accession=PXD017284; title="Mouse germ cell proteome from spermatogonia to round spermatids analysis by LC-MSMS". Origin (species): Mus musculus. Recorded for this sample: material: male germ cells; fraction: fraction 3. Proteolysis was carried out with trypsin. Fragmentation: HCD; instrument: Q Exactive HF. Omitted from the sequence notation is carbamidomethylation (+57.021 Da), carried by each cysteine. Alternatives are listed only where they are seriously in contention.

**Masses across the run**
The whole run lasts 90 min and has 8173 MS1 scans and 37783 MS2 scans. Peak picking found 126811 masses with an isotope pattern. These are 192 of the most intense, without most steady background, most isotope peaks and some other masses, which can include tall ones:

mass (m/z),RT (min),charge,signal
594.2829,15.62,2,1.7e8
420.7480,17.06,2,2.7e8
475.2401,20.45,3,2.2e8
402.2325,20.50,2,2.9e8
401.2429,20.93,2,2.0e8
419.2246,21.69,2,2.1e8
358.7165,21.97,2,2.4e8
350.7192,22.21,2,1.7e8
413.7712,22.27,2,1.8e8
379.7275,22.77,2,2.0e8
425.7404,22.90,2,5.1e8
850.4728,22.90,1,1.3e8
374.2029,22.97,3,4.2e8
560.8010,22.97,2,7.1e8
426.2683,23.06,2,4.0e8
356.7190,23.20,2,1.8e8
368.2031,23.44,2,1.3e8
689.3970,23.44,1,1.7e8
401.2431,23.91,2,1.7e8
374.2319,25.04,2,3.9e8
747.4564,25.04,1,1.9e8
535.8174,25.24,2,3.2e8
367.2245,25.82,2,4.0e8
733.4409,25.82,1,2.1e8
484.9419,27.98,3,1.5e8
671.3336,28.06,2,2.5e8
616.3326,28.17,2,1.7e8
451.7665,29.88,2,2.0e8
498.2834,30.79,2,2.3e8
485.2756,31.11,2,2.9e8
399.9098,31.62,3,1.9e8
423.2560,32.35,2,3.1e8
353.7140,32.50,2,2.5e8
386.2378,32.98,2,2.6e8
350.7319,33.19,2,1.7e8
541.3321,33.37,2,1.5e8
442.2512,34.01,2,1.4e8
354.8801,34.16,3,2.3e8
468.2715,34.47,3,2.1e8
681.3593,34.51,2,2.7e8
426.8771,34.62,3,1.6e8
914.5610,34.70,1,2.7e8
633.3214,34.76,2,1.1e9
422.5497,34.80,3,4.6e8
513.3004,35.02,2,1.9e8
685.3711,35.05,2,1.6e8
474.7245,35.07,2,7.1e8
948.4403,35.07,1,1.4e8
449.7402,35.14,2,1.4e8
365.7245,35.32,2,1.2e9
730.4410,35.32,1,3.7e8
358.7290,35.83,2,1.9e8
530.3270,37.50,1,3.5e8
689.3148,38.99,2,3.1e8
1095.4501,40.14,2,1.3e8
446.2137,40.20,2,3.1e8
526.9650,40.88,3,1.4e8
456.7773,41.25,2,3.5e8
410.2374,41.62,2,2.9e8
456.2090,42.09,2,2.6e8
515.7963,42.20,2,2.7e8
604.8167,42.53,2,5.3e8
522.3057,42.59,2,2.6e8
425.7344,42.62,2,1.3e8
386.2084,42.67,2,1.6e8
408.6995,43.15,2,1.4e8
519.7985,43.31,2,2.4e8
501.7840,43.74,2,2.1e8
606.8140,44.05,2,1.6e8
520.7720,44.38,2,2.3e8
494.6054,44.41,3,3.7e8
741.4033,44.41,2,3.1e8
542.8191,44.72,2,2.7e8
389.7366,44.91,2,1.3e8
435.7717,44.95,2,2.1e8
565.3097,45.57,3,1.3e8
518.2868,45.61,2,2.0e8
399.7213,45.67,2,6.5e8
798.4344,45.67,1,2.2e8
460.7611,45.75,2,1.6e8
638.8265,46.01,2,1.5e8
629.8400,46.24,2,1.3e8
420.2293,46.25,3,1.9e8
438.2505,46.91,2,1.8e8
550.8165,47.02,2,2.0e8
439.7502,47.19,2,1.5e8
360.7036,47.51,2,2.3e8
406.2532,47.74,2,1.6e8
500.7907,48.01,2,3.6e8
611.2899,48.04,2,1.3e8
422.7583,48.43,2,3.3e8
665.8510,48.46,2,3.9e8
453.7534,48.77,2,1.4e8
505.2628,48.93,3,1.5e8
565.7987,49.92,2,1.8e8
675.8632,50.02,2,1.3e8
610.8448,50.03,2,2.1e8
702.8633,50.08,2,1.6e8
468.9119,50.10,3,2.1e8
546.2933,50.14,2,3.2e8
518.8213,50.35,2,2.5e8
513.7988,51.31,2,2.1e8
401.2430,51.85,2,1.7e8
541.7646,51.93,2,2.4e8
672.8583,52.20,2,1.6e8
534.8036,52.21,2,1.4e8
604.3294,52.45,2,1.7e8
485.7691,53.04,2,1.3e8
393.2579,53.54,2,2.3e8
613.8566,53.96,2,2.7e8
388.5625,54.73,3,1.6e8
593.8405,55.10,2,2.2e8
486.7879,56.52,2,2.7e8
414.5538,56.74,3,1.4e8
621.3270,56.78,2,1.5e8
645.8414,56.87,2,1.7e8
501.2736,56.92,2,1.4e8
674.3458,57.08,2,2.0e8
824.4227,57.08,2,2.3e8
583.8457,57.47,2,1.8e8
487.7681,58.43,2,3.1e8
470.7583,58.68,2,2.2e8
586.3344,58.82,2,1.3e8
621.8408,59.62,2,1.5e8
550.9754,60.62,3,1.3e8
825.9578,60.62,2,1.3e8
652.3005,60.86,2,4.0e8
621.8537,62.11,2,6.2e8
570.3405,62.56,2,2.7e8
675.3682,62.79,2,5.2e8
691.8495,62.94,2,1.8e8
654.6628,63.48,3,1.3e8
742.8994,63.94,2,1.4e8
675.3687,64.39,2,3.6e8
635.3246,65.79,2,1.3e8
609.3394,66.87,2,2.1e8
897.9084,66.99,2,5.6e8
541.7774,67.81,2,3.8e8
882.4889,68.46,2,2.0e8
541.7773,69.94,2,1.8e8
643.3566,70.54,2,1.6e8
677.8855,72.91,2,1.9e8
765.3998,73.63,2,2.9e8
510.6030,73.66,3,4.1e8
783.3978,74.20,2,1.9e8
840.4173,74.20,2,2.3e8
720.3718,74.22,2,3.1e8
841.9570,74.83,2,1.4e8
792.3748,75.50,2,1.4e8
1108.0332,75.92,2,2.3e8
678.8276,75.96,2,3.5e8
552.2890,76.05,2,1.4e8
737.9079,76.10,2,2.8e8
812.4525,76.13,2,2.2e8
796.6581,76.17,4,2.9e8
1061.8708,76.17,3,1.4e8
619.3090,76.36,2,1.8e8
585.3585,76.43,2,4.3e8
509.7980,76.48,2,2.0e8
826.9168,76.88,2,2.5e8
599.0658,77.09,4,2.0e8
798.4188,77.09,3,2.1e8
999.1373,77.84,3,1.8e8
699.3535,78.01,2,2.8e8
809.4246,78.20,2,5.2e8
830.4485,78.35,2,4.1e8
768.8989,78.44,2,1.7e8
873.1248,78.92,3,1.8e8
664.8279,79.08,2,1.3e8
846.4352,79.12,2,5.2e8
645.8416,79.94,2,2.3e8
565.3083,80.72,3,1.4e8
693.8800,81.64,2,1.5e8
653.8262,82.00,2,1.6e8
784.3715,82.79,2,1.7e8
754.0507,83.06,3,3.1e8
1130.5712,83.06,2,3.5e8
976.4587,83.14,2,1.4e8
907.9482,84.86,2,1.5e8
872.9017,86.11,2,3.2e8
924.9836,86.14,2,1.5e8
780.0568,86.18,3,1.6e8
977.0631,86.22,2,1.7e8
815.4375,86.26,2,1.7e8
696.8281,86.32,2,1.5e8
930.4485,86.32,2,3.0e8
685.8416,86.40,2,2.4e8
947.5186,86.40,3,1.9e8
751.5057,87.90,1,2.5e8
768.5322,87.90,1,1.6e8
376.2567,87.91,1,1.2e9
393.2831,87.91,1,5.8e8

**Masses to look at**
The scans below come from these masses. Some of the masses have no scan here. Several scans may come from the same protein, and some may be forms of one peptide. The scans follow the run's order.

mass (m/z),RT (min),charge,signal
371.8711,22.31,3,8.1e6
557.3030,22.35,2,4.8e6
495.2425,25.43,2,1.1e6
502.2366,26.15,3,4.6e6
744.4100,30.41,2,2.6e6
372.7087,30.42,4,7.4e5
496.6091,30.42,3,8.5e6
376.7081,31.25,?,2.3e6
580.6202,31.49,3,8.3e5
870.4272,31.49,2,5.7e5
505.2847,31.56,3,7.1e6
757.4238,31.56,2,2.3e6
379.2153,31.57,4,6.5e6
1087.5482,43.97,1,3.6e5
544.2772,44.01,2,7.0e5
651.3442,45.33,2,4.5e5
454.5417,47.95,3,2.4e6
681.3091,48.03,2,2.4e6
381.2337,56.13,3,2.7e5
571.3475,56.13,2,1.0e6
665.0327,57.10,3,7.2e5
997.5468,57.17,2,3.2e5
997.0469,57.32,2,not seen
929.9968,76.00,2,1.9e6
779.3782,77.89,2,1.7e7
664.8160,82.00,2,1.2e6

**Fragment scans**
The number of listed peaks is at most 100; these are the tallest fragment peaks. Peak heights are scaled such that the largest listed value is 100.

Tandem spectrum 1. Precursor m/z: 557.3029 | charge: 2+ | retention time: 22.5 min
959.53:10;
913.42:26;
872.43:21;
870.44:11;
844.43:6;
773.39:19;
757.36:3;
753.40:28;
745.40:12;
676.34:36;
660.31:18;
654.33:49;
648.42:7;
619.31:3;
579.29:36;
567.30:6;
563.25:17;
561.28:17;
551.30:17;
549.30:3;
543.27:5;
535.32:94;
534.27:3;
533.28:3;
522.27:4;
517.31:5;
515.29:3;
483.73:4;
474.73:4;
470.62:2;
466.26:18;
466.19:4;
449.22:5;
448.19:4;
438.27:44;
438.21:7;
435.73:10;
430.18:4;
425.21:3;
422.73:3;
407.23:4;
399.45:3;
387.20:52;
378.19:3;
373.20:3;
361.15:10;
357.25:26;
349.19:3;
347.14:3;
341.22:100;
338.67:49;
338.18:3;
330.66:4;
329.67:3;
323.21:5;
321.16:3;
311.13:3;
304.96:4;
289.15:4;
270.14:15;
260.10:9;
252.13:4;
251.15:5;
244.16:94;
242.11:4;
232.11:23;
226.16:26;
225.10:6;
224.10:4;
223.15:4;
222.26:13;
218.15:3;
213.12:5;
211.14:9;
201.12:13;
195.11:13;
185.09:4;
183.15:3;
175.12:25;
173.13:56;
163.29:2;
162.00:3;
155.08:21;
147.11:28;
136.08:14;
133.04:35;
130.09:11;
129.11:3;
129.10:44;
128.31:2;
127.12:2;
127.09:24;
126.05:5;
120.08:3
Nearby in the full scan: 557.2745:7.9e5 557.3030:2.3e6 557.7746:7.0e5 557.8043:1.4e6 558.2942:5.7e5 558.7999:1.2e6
Assignments: 127.09 a2 | 129.10 y1-H2O | 130.09 y1-NH3 | 147.11 y1 | 155.08 b2 | 183.15 int. LP-CO | 185.09 int. PS | 195.11 int. PP | 211.14 int. LP | 223.15 int. HL-CO | 224.10 b3-H2O | 225.10 int. SH | 226.16 y2-H2O | 242.11 b3 | 244.16 y2 | 251.15 int. HL | 311.13 b4-H2O | 323.21 y3-H2O | 329.67 b7-H2O²⁺ | 338.18 int. SHL | 338.67 b7²⁺ | 341.22 y3 | 378.19 b8-H2O²⁺ | 387.20 b8²⁺ | 425.21 int. SSHL | 435.73 b9²⁺ | 438.27 y4 | 448.19 b5-H2O | 522.27 int. PSSHL | 535.32 y5 | 551.30 a6 | 561.28 b6-H2O | 579.29 b6 | 619.31 int. PSSHLP | 676.34 b7 | 745.40 a8 | 773.39 b8 | 870.44 b9 | 959.53 y9
Best candidate: GPSSHLPPPPK 99%
Protein: Protein PRRC2C (Prrc2c, Q3TLH4)

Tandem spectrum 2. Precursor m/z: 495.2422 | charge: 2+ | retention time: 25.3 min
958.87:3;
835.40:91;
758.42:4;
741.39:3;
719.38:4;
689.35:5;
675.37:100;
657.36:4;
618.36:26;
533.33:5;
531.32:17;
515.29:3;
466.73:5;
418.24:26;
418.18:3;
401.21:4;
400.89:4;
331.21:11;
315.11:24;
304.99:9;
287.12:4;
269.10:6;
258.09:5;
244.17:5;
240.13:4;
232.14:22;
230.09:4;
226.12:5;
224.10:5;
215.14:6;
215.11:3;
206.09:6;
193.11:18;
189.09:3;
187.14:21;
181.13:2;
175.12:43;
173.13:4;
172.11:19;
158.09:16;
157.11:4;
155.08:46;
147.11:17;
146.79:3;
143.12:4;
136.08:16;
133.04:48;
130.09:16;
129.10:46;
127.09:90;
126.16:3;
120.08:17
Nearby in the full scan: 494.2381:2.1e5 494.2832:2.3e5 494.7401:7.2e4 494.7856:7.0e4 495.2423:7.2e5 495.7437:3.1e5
Assignments: 127.09 a2 | 133.04 imm. C(cam) | 155.08 b2 | 157.11 y1-H2O | 158.09 y1-NH3 | 175.12 y1 | 230.09 int. PC-CO | 258.09 int. PC | 287.12 a3 | 315.11 b3 | 331.21 y3 | 401.21 y4-NH3 | 418.24 y4 | 466.73 y9²⁺ | 531.32 y5 | 618.36 y6 | 657.36 y7-H2O | 675.37 y7 | 835.40 y8
Best candidate: GPCGSLSGVR 99%
Protein: Protein PRRC2C (Prrc2c, Q3TLH4)

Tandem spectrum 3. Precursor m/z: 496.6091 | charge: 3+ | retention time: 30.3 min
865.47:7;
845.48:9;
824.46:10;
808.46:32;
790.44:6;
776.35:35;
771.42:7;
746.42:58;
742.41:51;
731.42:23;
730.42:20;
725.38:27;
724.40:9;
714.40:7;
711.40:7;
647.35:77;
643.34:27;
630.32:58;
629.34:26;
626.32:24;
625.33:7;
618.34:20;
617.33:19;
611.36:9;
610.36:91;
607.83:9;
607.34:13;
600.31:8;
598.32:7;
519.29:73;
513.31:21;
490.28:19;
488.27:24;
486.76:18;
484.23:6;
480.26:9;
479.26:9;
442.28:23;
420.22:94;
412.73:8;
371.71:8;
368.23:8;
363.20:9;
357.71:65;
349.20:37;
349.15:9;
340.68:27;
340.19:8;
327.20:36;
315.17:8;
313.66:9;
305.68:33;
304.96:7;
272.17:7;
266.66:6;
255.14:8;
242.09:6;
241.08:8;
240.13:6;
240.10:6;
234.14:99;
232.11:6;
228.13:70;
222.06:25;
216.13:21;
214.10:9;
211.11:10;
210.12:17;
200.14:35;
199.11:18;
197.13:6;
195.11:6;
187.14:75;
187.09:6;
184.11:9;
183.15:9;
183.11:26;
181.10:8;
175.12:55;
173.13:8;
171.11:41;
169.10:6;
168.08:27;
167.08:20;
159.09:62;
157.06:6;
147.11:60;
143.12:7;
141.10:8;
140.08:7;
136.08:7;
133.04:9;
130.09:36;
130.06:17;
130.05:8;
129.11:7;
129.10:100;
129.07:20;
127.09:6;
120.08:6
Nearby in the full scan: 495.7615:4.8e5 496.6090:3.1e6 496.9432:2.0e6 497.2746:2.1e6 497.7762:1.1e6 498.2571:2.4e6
Assignments: 129.10 b2²⁺ | 130.09 y1-NH3 | 147.11 y1 | 159.09 imm. W | 200.14 int. QV-CO | 216.13 y2-H2O | 228.13 int. QV | 234.14 y2 | 313.66 b5-NH3²⁺ | 315.17 y5-H2O²⁺ | 327.20 int. QVV | 363.20 b6-NH3²⁺ | 368.23 b3-H2O | 371.71 b6²⁺ | 412.73 b7-NH3²⁺ | 420.22 y3 | 519.29 y4 | 625.33 b5-H2O | 626.32 b5-NH3 | 629.34 y5-H2O | 630.32 y5-NH3 | 643.34 b5 | 647.35 y5 | 724.40 b6-H2O | 725.38 b6-NH3 | 742.41 b6 | 746.42 y6 | 845.48 y7
Best candidate: KKEEQVVQVWSK 99%
Protein: Protein PRRC2C (Prrc2c, Q3TLH4)
Probable second peptide in the scan: QGPTPAGLPR, 2+, precursor 497.27. Ions: 175.12 y1 | 272.17 y2 | 442.28 y4 | 513.31 y5 | 610.36 y6 | 808.46 y8

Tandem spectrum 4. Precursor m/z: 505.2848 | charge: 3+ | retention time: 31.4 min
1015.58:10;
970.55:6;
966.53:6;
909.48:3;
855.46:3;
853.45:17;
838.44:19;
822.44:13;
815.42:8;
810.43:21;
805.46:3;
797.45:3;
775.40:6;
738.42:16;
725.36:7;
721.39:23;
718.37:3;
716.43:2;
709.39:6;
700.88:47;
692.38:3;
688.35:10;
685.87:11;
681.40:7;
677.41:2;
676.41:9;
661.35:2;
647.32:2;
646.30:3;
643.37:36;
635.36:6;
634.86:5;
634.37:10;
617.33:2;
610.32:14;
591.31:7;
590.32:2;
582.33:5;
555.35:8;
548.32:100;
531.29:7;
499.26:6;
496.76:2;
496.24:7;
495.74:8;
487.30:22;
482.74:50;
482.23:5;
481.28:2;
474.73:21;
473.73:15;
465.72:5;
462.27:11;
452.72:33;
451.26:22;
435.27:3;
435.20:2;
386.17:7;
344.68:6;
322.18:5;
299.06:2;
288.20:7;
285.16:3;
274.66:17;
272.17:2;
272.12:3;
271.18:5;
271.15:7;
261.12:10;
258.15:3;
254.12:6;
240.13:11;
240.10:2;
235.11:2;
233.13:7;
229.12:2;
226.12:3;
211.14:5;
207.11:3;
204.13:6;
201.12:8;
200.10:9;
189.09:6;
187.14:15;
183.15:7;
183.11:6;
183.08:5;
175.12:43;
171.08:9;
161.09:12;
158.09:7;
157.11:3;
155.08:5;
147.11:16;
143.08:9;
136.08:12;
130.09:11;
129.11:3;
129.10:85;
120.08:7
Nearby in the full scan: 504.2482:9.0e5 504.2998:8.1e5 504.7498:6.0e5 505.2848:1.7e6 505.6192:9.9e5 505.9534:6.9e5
Assignments: 129.11 imm. R | 136.08 imm. Y | 157.11 y1-H2O | 158.09 y1-NH3 | 175.12 y1 | 201.12 a2 | 229.12 b2 | 271.18 y2-NH3 | 274.66 y4²⁺ | 288.20 y2 | 386.17 int. DNR | 451.26 y3 | 481.28 int. NRPL | 482.23 b4-NH3 | 499.26 b4 | 531.29 y4-NH3 | 548.32 y4 | 634.37 y10-H2O²⁺ | 634.86 y10-NH3²⁺ | 635.36 y10-NH3²⁺ 13C | 643.37 y10²⁺ | 676.41 y5 | 681.40 a6 | 700.88 y11²⁺ | 709.39 b6 | 805.46 y6 | 838.44 b7 | 966.53 b8 | 1015.58 y8
Best candidate: IDNRPLEKPYIR 99%
Protein: Protein PRRC2C (Prrc2c, Q3TLH4)
Probable second peptide in the scan: AAGARPLTSPESLSR, 3+, precursor 504.94. Ions: 143.08 b2 | 200.10 b3 | 462.27 y4 | 591.31 y5 | 738.42 b8 | 775.40 y7

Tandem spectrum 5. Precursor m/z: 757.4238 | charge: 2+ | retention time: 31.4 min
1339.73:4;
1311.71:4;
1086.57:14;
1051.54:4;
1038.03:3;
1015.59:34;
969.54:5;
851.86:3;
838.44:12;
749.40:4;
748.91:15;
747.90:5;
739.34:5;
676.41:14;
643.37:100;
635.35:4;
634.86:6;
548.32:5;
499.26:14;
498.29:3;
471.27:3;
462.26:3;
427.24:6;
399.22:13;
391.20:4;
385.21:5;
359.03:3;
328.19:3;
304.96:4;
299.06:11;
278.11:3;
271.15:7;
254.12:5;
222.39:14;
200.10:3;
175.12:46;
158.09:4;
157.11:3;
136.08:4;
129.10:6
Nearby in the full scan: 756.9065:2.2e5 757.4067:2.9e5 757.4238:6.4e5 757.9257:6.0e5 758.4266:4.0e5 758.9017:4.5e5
Same neutral mass as scan 4, in a different charge state and at about the same time. Recurring here: scan 4's b4, b7, y1, y4, y5, y8 and y10²⁺.
Assignments: 136.08 imm. Y | 157.11 y1-H2O | 158.09 y1-NH3 | 175.12 y1 | 271.15 int. NR | 471.27 a4 | 499.26 b4 | 548.32 y4 | 634.86 y10-NH3²⁺ | 643.37 y10²⁺ | 676.41 y5 | 748.91 parent-NH3²⁺ | 838.44 b7 | 1015.59 y8 | 1339.73 b11
Best candidate: IDNRPLEKPYIR 90%
Protein: Protein PRRC2C (Prrc2c, Q3TLH4)
Probable second peptide in the scan: AAGARPLTSPESLSR, 2+, precursor 756.91. Ions: 200.10 b3 | 427.24 b5 | 462.26 y4 | 1086.57 y10

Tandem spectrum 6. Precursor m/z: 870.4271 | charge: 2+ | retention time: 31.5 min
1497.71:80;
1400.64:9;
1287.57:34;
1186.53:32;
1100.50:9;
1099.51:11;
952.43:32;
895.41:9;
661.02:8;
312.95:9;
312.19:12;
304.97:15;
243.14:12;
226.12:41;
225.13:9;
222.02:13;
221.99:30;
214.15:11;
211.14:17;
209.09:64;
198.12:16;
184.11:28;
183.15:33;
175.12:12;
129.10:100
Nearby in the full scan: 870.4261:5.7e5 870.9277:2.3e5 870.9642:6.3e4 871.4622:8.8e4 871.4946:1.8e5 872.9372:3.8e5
Assignments: 175.12 y1 | 183.15 int. PL-CO | 211.14 int. PL | 225.13 b2-H2O | 226.12 b2-NH3 | 243.14 b2 | 312.19 int. PLT | 895.41 y9 | 952.43 y10 | 1099.51 y11 | 1186.53 y12 | 1287.57 y13 | 1400.64 y14 | 1497.71 y15
Best candidate: NKPLTSFGSATSSEGTR 99%
Protein: Protein PRRC2C (Prrc2c, Q3TLH4)

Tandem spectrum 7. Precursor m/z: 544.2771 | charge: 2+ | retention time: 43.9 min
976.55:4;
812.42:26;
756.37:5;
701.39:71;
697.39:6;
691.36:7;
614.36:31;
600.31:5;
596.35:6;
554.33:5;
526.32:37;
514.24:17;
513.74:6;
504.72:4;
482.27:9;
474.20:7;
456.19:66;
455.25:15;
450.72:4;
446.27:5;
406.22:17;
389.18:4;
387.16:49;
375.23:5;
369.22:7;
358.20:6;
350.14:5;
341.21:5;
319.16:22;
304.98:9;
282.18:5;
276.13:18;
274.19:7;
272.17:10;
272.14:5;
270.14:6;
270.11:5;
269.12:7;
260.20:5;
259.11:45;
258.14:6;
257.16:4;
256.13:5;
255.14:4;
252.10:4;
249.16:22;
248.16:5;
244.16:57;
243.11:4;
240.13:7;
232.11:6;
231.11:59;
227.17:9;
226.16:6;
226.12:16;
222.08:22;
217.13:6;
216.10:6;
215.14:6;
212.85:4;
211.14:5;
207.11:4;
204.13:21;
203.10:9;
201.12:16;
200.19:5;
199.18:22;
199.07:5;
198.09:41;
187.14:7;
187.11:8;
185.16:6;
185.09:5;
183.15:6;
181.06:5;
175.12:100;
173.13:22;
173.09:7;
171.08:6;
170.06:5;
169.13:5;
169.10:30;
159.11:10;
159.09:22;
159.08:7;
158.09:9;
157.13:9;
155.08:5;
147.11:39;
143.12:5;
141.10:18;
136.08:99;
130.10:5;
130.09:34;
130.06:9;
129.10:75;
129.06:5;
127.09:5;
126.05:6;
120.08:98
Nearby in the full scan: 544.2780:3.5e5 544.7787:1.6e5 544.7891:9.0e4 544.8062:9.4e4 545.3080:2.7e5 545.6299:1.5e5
Assignments: 120.08 imm. F | 158.09 y1-NH3 | 175.12 y1 | 231.11 a2 | 240.13 int. APA | 257.16 y2-NH3 | 259.11 b2 | 270.14 int. PAT | 272.17 y5²⁺ | 274.19 y2 | 358.20 y3-NH3 | 375.23 y3 | 387.16 b3 | 406.22 y8-H2O²⁺ | 446.27 y4 | 456.19 b4-H2O | 474.20 b4 | 596.35 y6-H2O | 614.36 y6 | 701.39 y7 | 812.42 y8-NH3
Best candidate: [Gln->pyro-Glu]-QFQSAPATVR 99%
Protein: Protein PRRC2C (Prrc2c, Q3TLH4)

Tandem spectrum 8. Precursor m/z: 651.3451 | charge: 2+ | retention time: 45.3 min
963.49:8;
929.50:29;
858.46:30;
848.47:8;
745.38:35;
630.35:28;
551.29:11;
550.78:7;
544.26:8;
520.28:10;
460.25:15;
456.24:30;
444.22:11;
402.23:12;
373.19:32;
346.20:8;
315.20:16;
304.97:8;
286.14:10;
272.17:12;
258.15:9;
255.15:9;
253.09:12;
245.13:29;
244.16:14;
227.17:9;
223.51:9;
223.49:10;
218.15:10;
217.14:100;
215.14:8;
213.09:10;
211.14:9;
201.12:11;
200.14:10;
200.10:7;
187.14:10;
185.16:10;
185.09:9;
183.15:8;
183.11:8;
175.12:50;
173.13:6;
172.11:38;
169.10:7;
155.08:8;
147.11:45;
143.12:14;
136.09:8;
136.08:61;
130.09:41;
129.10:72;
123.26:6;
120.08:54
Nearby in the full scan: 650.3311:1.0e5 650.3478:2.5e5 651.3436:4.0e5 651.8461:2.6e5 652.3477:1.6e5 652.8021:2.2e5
Assignments: 129.10 y1-H2O | 130.09 y1-NH3 | 147.11 y1 | 200.10 int. QA | 217.14 a2 | 245.13 b2 | 258.15 y2-NH3 | 346.20 y3 | 373.19 b3 | 444.22 b4 | 456.24 y9-H2O²⁺ | 460.25 y4 | 520.28 y10-H2O²⁺ | 630.35 y6 | 745.38 y7 | 858.46 y8 | 929.50 y9
Best candidate: MIQAIDGINAQK 99%
Protein: Adenylate cyclase type 2 (Adcy2, Q80TL1)

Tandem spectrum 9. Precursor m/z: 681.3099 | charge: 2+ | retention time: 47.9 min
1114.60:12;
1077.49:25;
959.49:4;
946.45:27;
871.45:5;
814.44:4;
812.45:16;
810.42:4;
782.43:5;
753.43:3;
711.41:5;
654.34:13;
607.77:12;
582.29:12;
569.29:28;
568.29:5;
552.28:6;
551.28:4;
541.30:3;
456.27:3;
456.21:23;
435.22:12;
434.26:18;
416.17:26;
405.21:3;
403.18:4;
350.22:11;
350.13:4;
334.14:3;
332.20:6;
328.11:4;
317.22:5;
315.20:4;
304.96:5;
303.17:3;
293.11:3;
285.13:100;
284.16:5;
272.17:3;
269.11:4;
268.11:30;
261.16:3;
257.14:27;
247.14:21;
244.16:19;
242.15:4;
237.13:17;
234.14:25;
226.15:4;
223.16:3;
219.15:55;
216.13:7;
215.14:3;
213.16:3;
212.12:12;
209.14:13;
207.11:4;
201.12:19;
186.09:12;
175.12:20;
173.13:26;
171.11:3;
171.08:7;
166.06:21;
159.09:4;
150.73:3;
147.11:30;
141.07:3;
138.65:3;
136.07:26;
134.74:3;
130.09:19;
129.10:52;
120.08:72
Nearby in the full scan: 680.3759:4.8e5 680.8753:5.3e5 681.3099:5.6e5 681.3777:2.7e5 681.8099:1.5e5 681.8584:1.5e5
Assignments: 120.08 imm. F | 129.10 y1-H2O | 130.09 y1-NH3 | 136.07 imm. Y | 147.11 y1 | 173.13 int. SL-CO | 201.12 int. SL | 216.13 y2-H2O | 234.14 y2 | 257.14 a2 | 269.11 int. HM | 285.13 b2 | 293.11 int. YE | 350.13 int. YEG | 416.17 b3 | 434.26 y4 | 607.77 y10²⁺ | 654.34 y6 | 946.45 y8 | 1077.49 y9
Best candidate: FHMYEGYSLSK 99%
Protein: Purine nucleoside phosphorylase (Pnp, P23492)

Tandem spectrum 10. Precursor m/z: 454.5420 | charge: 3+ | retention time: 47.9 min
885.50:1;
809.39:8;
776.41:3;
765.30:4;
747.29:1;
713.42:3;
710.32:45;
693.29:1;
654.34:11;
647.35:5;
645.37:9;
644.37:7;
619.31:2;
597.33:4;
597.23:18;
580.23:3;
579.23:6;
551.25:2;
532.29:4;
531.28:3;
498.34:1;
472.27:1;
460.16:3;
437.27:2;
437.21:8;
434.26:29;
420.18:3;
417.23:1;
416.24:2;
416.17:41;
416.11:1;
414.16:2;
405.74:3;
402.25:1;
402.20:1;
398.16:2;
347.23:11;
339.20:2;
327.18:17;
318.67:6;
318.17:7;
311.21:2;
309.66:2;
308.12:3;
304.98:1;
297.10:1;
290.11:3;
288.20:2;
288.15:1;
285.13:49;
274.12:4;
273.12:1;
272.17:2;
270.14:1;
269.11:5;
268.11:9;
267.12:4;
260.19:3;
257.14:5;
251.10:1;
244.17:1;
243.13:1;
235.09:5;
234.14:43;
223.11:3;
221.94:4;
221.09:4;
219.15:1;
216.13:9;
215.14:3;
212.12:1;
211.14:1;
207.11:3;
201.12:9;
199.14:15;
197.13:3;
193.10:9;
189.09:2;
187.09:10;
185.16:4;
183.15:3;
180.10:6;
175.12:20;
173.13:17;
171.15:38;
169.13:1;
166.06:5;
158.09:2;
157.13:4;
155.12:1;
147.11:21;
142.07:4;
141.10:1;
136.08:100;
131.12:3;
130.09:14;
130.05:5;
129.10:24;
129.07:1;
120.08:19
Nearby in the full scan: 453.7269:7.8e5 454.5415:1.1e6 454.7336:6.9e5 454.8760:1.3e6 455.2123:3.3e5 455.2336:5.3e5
Same neutral mass as scan 9, at another charge and at about the same time. Recurring here: scan 9's b2, b3, y1, y2, y4 and y6.
Assignments: 120.08 imm. F | 129.10 y1-H2O | 130.09 y1-NH3 | 136.08 imm. Y | 147.11 y1 | 173.13 int. SL-CO | 193.10 int. GY-CO | 201.12 int. SL | 216.13 y2-H2O | 221.09 int. GY | 223.11 int. YS-CO | 234.14 y2 | 251.10 int. YS | 257.14 a2 | 269.11 int. HM | 270.14 int. SLS-H2O | 285.13 b2 | 288.15 int. SLS | 290.11 int. GYS-H2O | 308.12 int. GYS | 318.67 y6-H2O²⁺ | 347.23 y3 | 398.16 b3-H2O | 416.17 b3 | 417.23 y4-NH3 | 434.26 y4 | 579.23 b4 | 597.33 y5 | 654.34 y6 | 747.29 b6-H2O | 765.30 b6
Best candidate: FHMYEGYSLSK 99%
Protein: Purine nucleoside phosphorylase (Pnp, P23492)

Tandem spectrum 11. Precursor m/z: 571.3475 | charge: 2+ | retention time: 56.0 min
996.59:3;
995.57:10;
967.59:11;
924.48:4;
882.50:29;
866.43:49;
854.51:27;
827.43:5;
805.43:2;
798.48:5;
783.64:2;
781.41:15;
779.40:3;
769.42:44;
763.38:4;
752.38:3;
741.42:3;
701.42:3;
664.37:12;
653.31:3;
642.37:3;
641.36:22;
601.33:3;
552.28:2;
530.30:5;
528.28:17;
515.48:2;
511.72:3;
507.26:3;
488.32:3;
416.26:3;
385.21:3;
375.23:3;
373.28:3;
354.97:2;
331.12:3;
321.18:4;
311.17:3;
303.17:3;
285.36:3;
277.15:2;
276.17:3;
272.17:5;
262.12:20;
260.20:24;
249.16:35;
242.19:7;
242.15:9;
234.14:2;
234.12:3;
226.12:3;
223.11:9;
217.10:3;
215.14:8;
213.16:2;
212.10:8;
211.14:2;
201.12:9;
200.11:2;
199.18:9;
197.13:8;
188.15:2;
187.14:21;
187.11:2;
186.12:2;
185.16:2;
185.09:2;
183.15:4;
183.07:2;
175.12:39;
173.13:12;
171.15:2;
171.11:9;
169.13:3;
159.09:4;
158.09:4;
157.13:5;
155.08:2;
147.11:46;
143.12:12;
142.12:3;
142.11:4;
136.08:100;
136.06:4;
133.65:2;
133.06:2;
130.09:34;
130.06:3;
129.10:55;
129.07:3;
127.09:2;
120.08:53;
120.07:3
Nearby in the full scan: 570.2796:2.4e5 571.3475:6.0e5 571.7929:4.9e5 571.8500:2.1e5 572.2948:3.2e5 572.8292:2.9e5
Assignments: 129.10 y1-H2O | 130.09 y1-NH3 | 147.11 y1 | 242.19 y2-H2O | 260.20 y2 | 321.18 b5²⁺ | 373.28 y3 | 385.21 b6²⁺ | 528.28 b4 | 641.36 b5 | 741.42 a6 | 752.38 b6-NH3 | 769.42 b6 | 854.51 a7 | 882.50 b7 | 967.59 a8 | 995.57 b8
Best candidate: REEILQILK 90%
Protein: Microsomal triglyceride transfer protein large subunit (Mttp, O08601)

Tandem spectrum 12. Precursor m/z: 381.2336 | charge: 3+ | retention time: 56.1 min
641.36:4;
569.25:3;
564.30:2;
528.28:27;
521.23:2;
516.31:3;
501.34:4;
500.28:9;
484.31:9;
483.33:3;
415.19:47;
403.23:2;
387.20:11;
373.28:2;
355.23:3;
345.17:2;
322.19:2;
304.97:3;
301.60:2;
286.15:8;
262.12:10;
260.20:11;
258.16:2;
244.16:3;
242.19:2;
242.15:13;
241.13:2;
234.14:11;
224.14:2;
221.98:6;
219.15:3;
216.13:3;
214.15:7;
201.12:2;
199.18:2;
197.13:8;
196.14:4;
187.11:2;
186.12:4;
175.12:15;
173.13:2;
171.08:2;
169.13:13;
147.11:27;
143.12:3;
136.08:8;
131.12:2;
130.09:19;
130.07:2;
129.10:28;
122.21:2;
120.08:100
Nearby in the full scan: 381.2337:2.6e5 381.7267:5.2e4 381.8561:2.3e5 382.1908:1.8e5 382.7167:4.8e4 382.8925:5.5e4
Same neutral mass as scan 11, at another charge and at about the same time. Shared peaks include scan 11's b4, b5, y1, y2 and y3.
Assignments: 129.10 y1-H2O | 130.09 y1-NH3 | 147.11 y1 | 242.19 y2-H2O | 258.16 a2 | 260.20 y2 | 286.15 b2 | 355.23 int. ILQ | 373.28 y3 | 387.20 a3 | 415.19 b3 | 484.31 y4-NH3 | 500.28 a4 | 501.34 y4 | 528.28 b4 | 641.36 b5
Best candidate: REEILQILK 99%
Protein: Microsomal triglyceride transfer protein large subunit (Mttp, O08601)

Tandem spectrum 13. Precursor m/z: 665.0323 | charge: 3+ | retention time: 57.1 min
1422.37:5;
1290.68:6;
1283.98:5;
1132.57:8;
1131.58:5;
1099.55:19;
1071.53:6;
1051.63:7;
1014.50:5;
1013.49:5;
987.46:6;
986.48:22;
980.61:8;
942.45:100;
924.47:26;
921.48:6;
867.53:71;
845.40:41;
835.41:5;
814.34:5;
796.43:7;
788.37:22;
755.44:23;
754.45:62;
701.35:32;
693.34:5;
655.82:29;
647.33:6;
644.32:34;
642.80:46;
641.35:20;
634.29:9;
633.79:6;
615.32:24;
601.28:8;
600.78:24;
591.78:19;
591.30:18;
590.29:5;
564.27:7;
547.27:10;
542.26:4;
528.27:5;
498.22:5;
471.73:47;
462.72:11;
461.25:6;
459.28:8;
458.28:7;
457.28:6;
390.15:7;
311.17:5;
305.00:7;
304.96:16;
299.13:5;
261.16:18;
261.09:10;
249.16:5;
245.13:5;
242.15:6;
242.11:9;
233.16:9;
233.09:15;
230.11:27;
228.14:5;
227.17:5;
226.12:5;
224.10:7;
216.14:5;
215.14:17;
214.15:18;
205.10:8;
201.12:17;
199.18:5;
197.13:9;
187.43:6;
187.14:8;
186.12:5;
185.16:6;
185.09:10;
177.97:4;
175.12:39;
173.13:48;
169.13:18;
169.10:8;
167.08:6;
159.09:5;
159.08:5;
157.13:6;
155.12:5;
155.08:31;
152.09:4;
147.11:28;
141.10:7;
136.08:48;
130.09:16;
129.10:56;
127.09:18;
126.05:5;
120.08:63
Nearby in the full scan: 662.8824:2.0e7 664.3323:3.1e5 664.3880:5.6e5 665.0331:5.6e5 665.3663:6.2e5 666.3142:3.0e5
Assignments: 129.10 y1-H2O | 130.09 y1-NH3 | 147.11 y1 | 224.10 int. PGS-H2O | 226.12 int. APG | 242.11 int. PGS | 299.13 int. PGSG | 462.72 y10-H2O²⁺ | 471.73 y10²⁺ | 547.27 y5 | 641.35 b6 | 644.32 y6 | 701.35 y7 | 754.45 b7 | 788.37 y8 | 845.40 y9 | 867.53 b8 | 942.45 y10 | 980.61 b9 | 1013.49 y11 | 1014.50 y11 13C | 1051.63 b10
Best candidate: KLQAEALLLAPGSGPPSSEK 99%
Protein: ATP-dependent DNA helicase DDX11 (Ddx11, Q6AXC6)

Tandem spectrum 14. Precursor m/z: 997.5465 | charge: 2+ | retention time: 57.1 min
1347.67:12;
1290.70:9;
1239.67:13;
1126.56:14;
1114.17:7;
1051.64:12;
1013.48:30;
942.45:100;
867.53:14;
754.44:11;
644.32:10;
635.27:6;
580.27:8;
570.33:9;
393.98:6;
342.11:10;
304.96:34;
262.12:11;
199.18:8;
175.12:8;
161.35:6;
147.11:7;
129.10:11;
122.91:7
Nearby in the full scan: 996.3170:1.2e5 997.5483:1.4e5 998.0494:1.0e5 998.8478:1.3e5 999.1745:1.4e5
Assignments: 129.10 y1-H2O | 147.11 y1 | 570.33 b5 | 644.32 y6 | 754.44 b7 | 867.53 b8 | 942.45 y10 | 1013.48 y11 | 1051.64 b10 | 1126.56 y12 | 1239.67 y13
Best candidate: KLQAEALLLAPGSGPPSSEK selected as M+1 90%
Protein: ATP-dependent DNA helicase DDX11 (Ddx11, Q6AXC6)

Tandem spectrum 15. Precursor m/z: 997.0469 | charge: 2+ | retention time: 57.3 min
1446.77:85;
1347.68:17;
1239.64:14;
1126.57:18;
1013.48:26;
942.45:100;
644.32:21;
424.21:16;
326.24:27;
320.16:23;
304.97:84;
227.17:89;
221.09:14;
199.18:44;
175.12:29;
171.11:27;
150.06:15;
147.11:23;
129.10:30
The same neutral mass as scan 13, in a different charge state and at about the same time. The peaks in common include that scan's y1, y6, y10 and y11.
Assignments: 129.10 y1-H2O | 147.11 y1 | 644.32 y6 | 942.45 y10 | 1013.48 y11 | 1126.57 y12 | 1239.64 y13
Best candidate: KLQAEALLLAPGSGPPSSEK 90%
Protein: ATP-dependent DNA helicase DDX11 (Ddx11, Q6AXC6)

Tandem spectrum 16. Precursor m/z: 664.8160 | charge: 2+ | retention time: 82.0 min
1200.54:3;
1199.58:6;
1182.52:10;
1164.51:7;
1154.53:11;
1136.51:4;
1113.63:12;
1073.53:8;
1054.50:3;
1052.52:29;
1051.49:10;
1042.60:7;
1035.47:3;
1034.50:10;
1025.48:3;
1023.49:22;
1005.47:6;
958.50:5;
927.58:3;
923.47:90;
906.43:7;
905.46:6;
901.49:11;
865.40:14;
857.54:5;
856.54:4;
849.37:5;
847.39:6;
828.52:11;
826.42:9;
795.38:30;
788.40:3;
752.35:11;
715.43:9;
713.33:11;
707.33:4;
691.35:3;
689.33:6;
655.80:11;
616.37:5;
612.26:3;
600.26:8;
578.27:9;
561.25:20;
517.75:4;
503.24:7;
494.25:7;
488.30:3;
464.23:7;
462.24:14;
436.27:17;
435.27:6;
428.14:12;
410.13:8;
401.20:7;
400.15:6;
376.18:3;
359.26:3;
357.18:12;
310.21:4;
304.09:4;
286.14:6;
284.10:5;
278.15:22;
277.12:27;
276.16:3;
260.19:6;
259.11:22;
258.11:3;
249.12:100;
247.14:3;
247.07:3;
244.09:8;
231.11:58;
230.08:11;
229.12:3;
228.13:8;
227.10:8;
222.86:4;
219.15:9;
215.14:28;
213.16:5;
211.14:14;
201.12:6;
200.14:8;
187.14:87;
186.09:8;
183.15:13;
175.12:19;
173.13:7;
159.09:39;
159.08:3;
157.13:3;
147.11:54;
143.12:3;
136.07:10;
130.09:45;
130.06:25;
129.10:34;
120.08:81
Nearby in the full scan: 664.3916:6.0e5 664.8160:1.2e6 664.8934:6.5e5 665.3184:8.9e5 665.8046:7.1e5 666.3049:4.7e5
Assignments: no assignments
Best candidate: no confident match

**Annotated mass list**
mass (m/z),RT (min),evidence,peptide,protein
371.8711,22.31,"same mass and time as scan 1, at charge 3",GPSSHLPPPPK,Prrc2c
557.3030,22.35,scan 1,GPSSHLPPPPK,Prrc2c
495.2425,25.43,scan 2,GPCGSLSGVR,Prrc2c
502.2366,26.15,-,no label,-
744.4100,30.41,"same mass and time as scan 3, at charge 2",KKEEQVVQVWSK,Prrc2c
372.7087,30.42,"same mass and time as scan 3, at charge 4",KKEEQVVQVWSK,Prrc2c
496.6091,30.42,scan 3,KKEEQVVQVWSK,Prrc2c
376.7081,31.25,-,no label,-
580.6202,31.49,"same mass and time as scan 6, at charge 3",NKPLTSFGSATSSEGTR,Prrc2c
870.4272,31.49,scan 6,NKPLTSFGSATSSEGTR,Prrc2c
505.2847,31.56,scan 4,IDNRPLEKPYIR,Prrc2c
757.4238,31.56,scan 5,IDNRPLEKPYIR,Prrc2c
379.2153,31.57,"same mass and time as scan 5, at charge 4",IDNRPLEKPYIR,Prrc2c
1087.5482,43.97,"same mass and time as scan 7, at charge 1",[Gln->pyro-Glu]-QFQSAPATVR,Prrc2c
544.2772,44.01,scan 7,[Gln->pyro-Glu]-QFQSAPATVR,Prrc2c
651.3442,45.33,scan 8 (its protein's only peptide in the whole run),MIQAIDGINAQK,Adcy2 (rests on one peptide)
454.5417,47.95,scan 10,FHMYEGYSLSK,Pnp
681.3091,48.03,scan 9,FHMYEGYSLSK,Pnp
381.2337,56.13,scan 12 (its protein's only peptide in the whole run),REEILQILK,Mttp (rests on one peptide)
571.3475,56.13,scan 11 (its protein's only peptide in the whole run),REEILQILK,Mttp (rests on one peptide)
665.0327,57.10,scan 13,KLQAEALLLAPGSGPPSSEK,Ddx11
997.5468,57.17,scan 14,KLQAEALLLAPGSGPPSSEK selected as M+1,Ddx11
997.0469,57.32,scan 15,KLQAEALLLAPGSGPPSSEK,Ddx11
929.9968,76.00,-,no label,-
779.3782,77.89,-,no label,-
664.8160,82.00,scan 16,no label,-

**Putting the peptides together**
- Scans 1, 2, 3, 4, 5, 6 and 7: 6 peptides of Protein PRRC2C (Prrc2c, Q3TLH4). These scans cover residues 402-412, 1286-1297, 1673-1684, 1976-1992, 2662-2671 and 2738-2747 of its 2846 residues.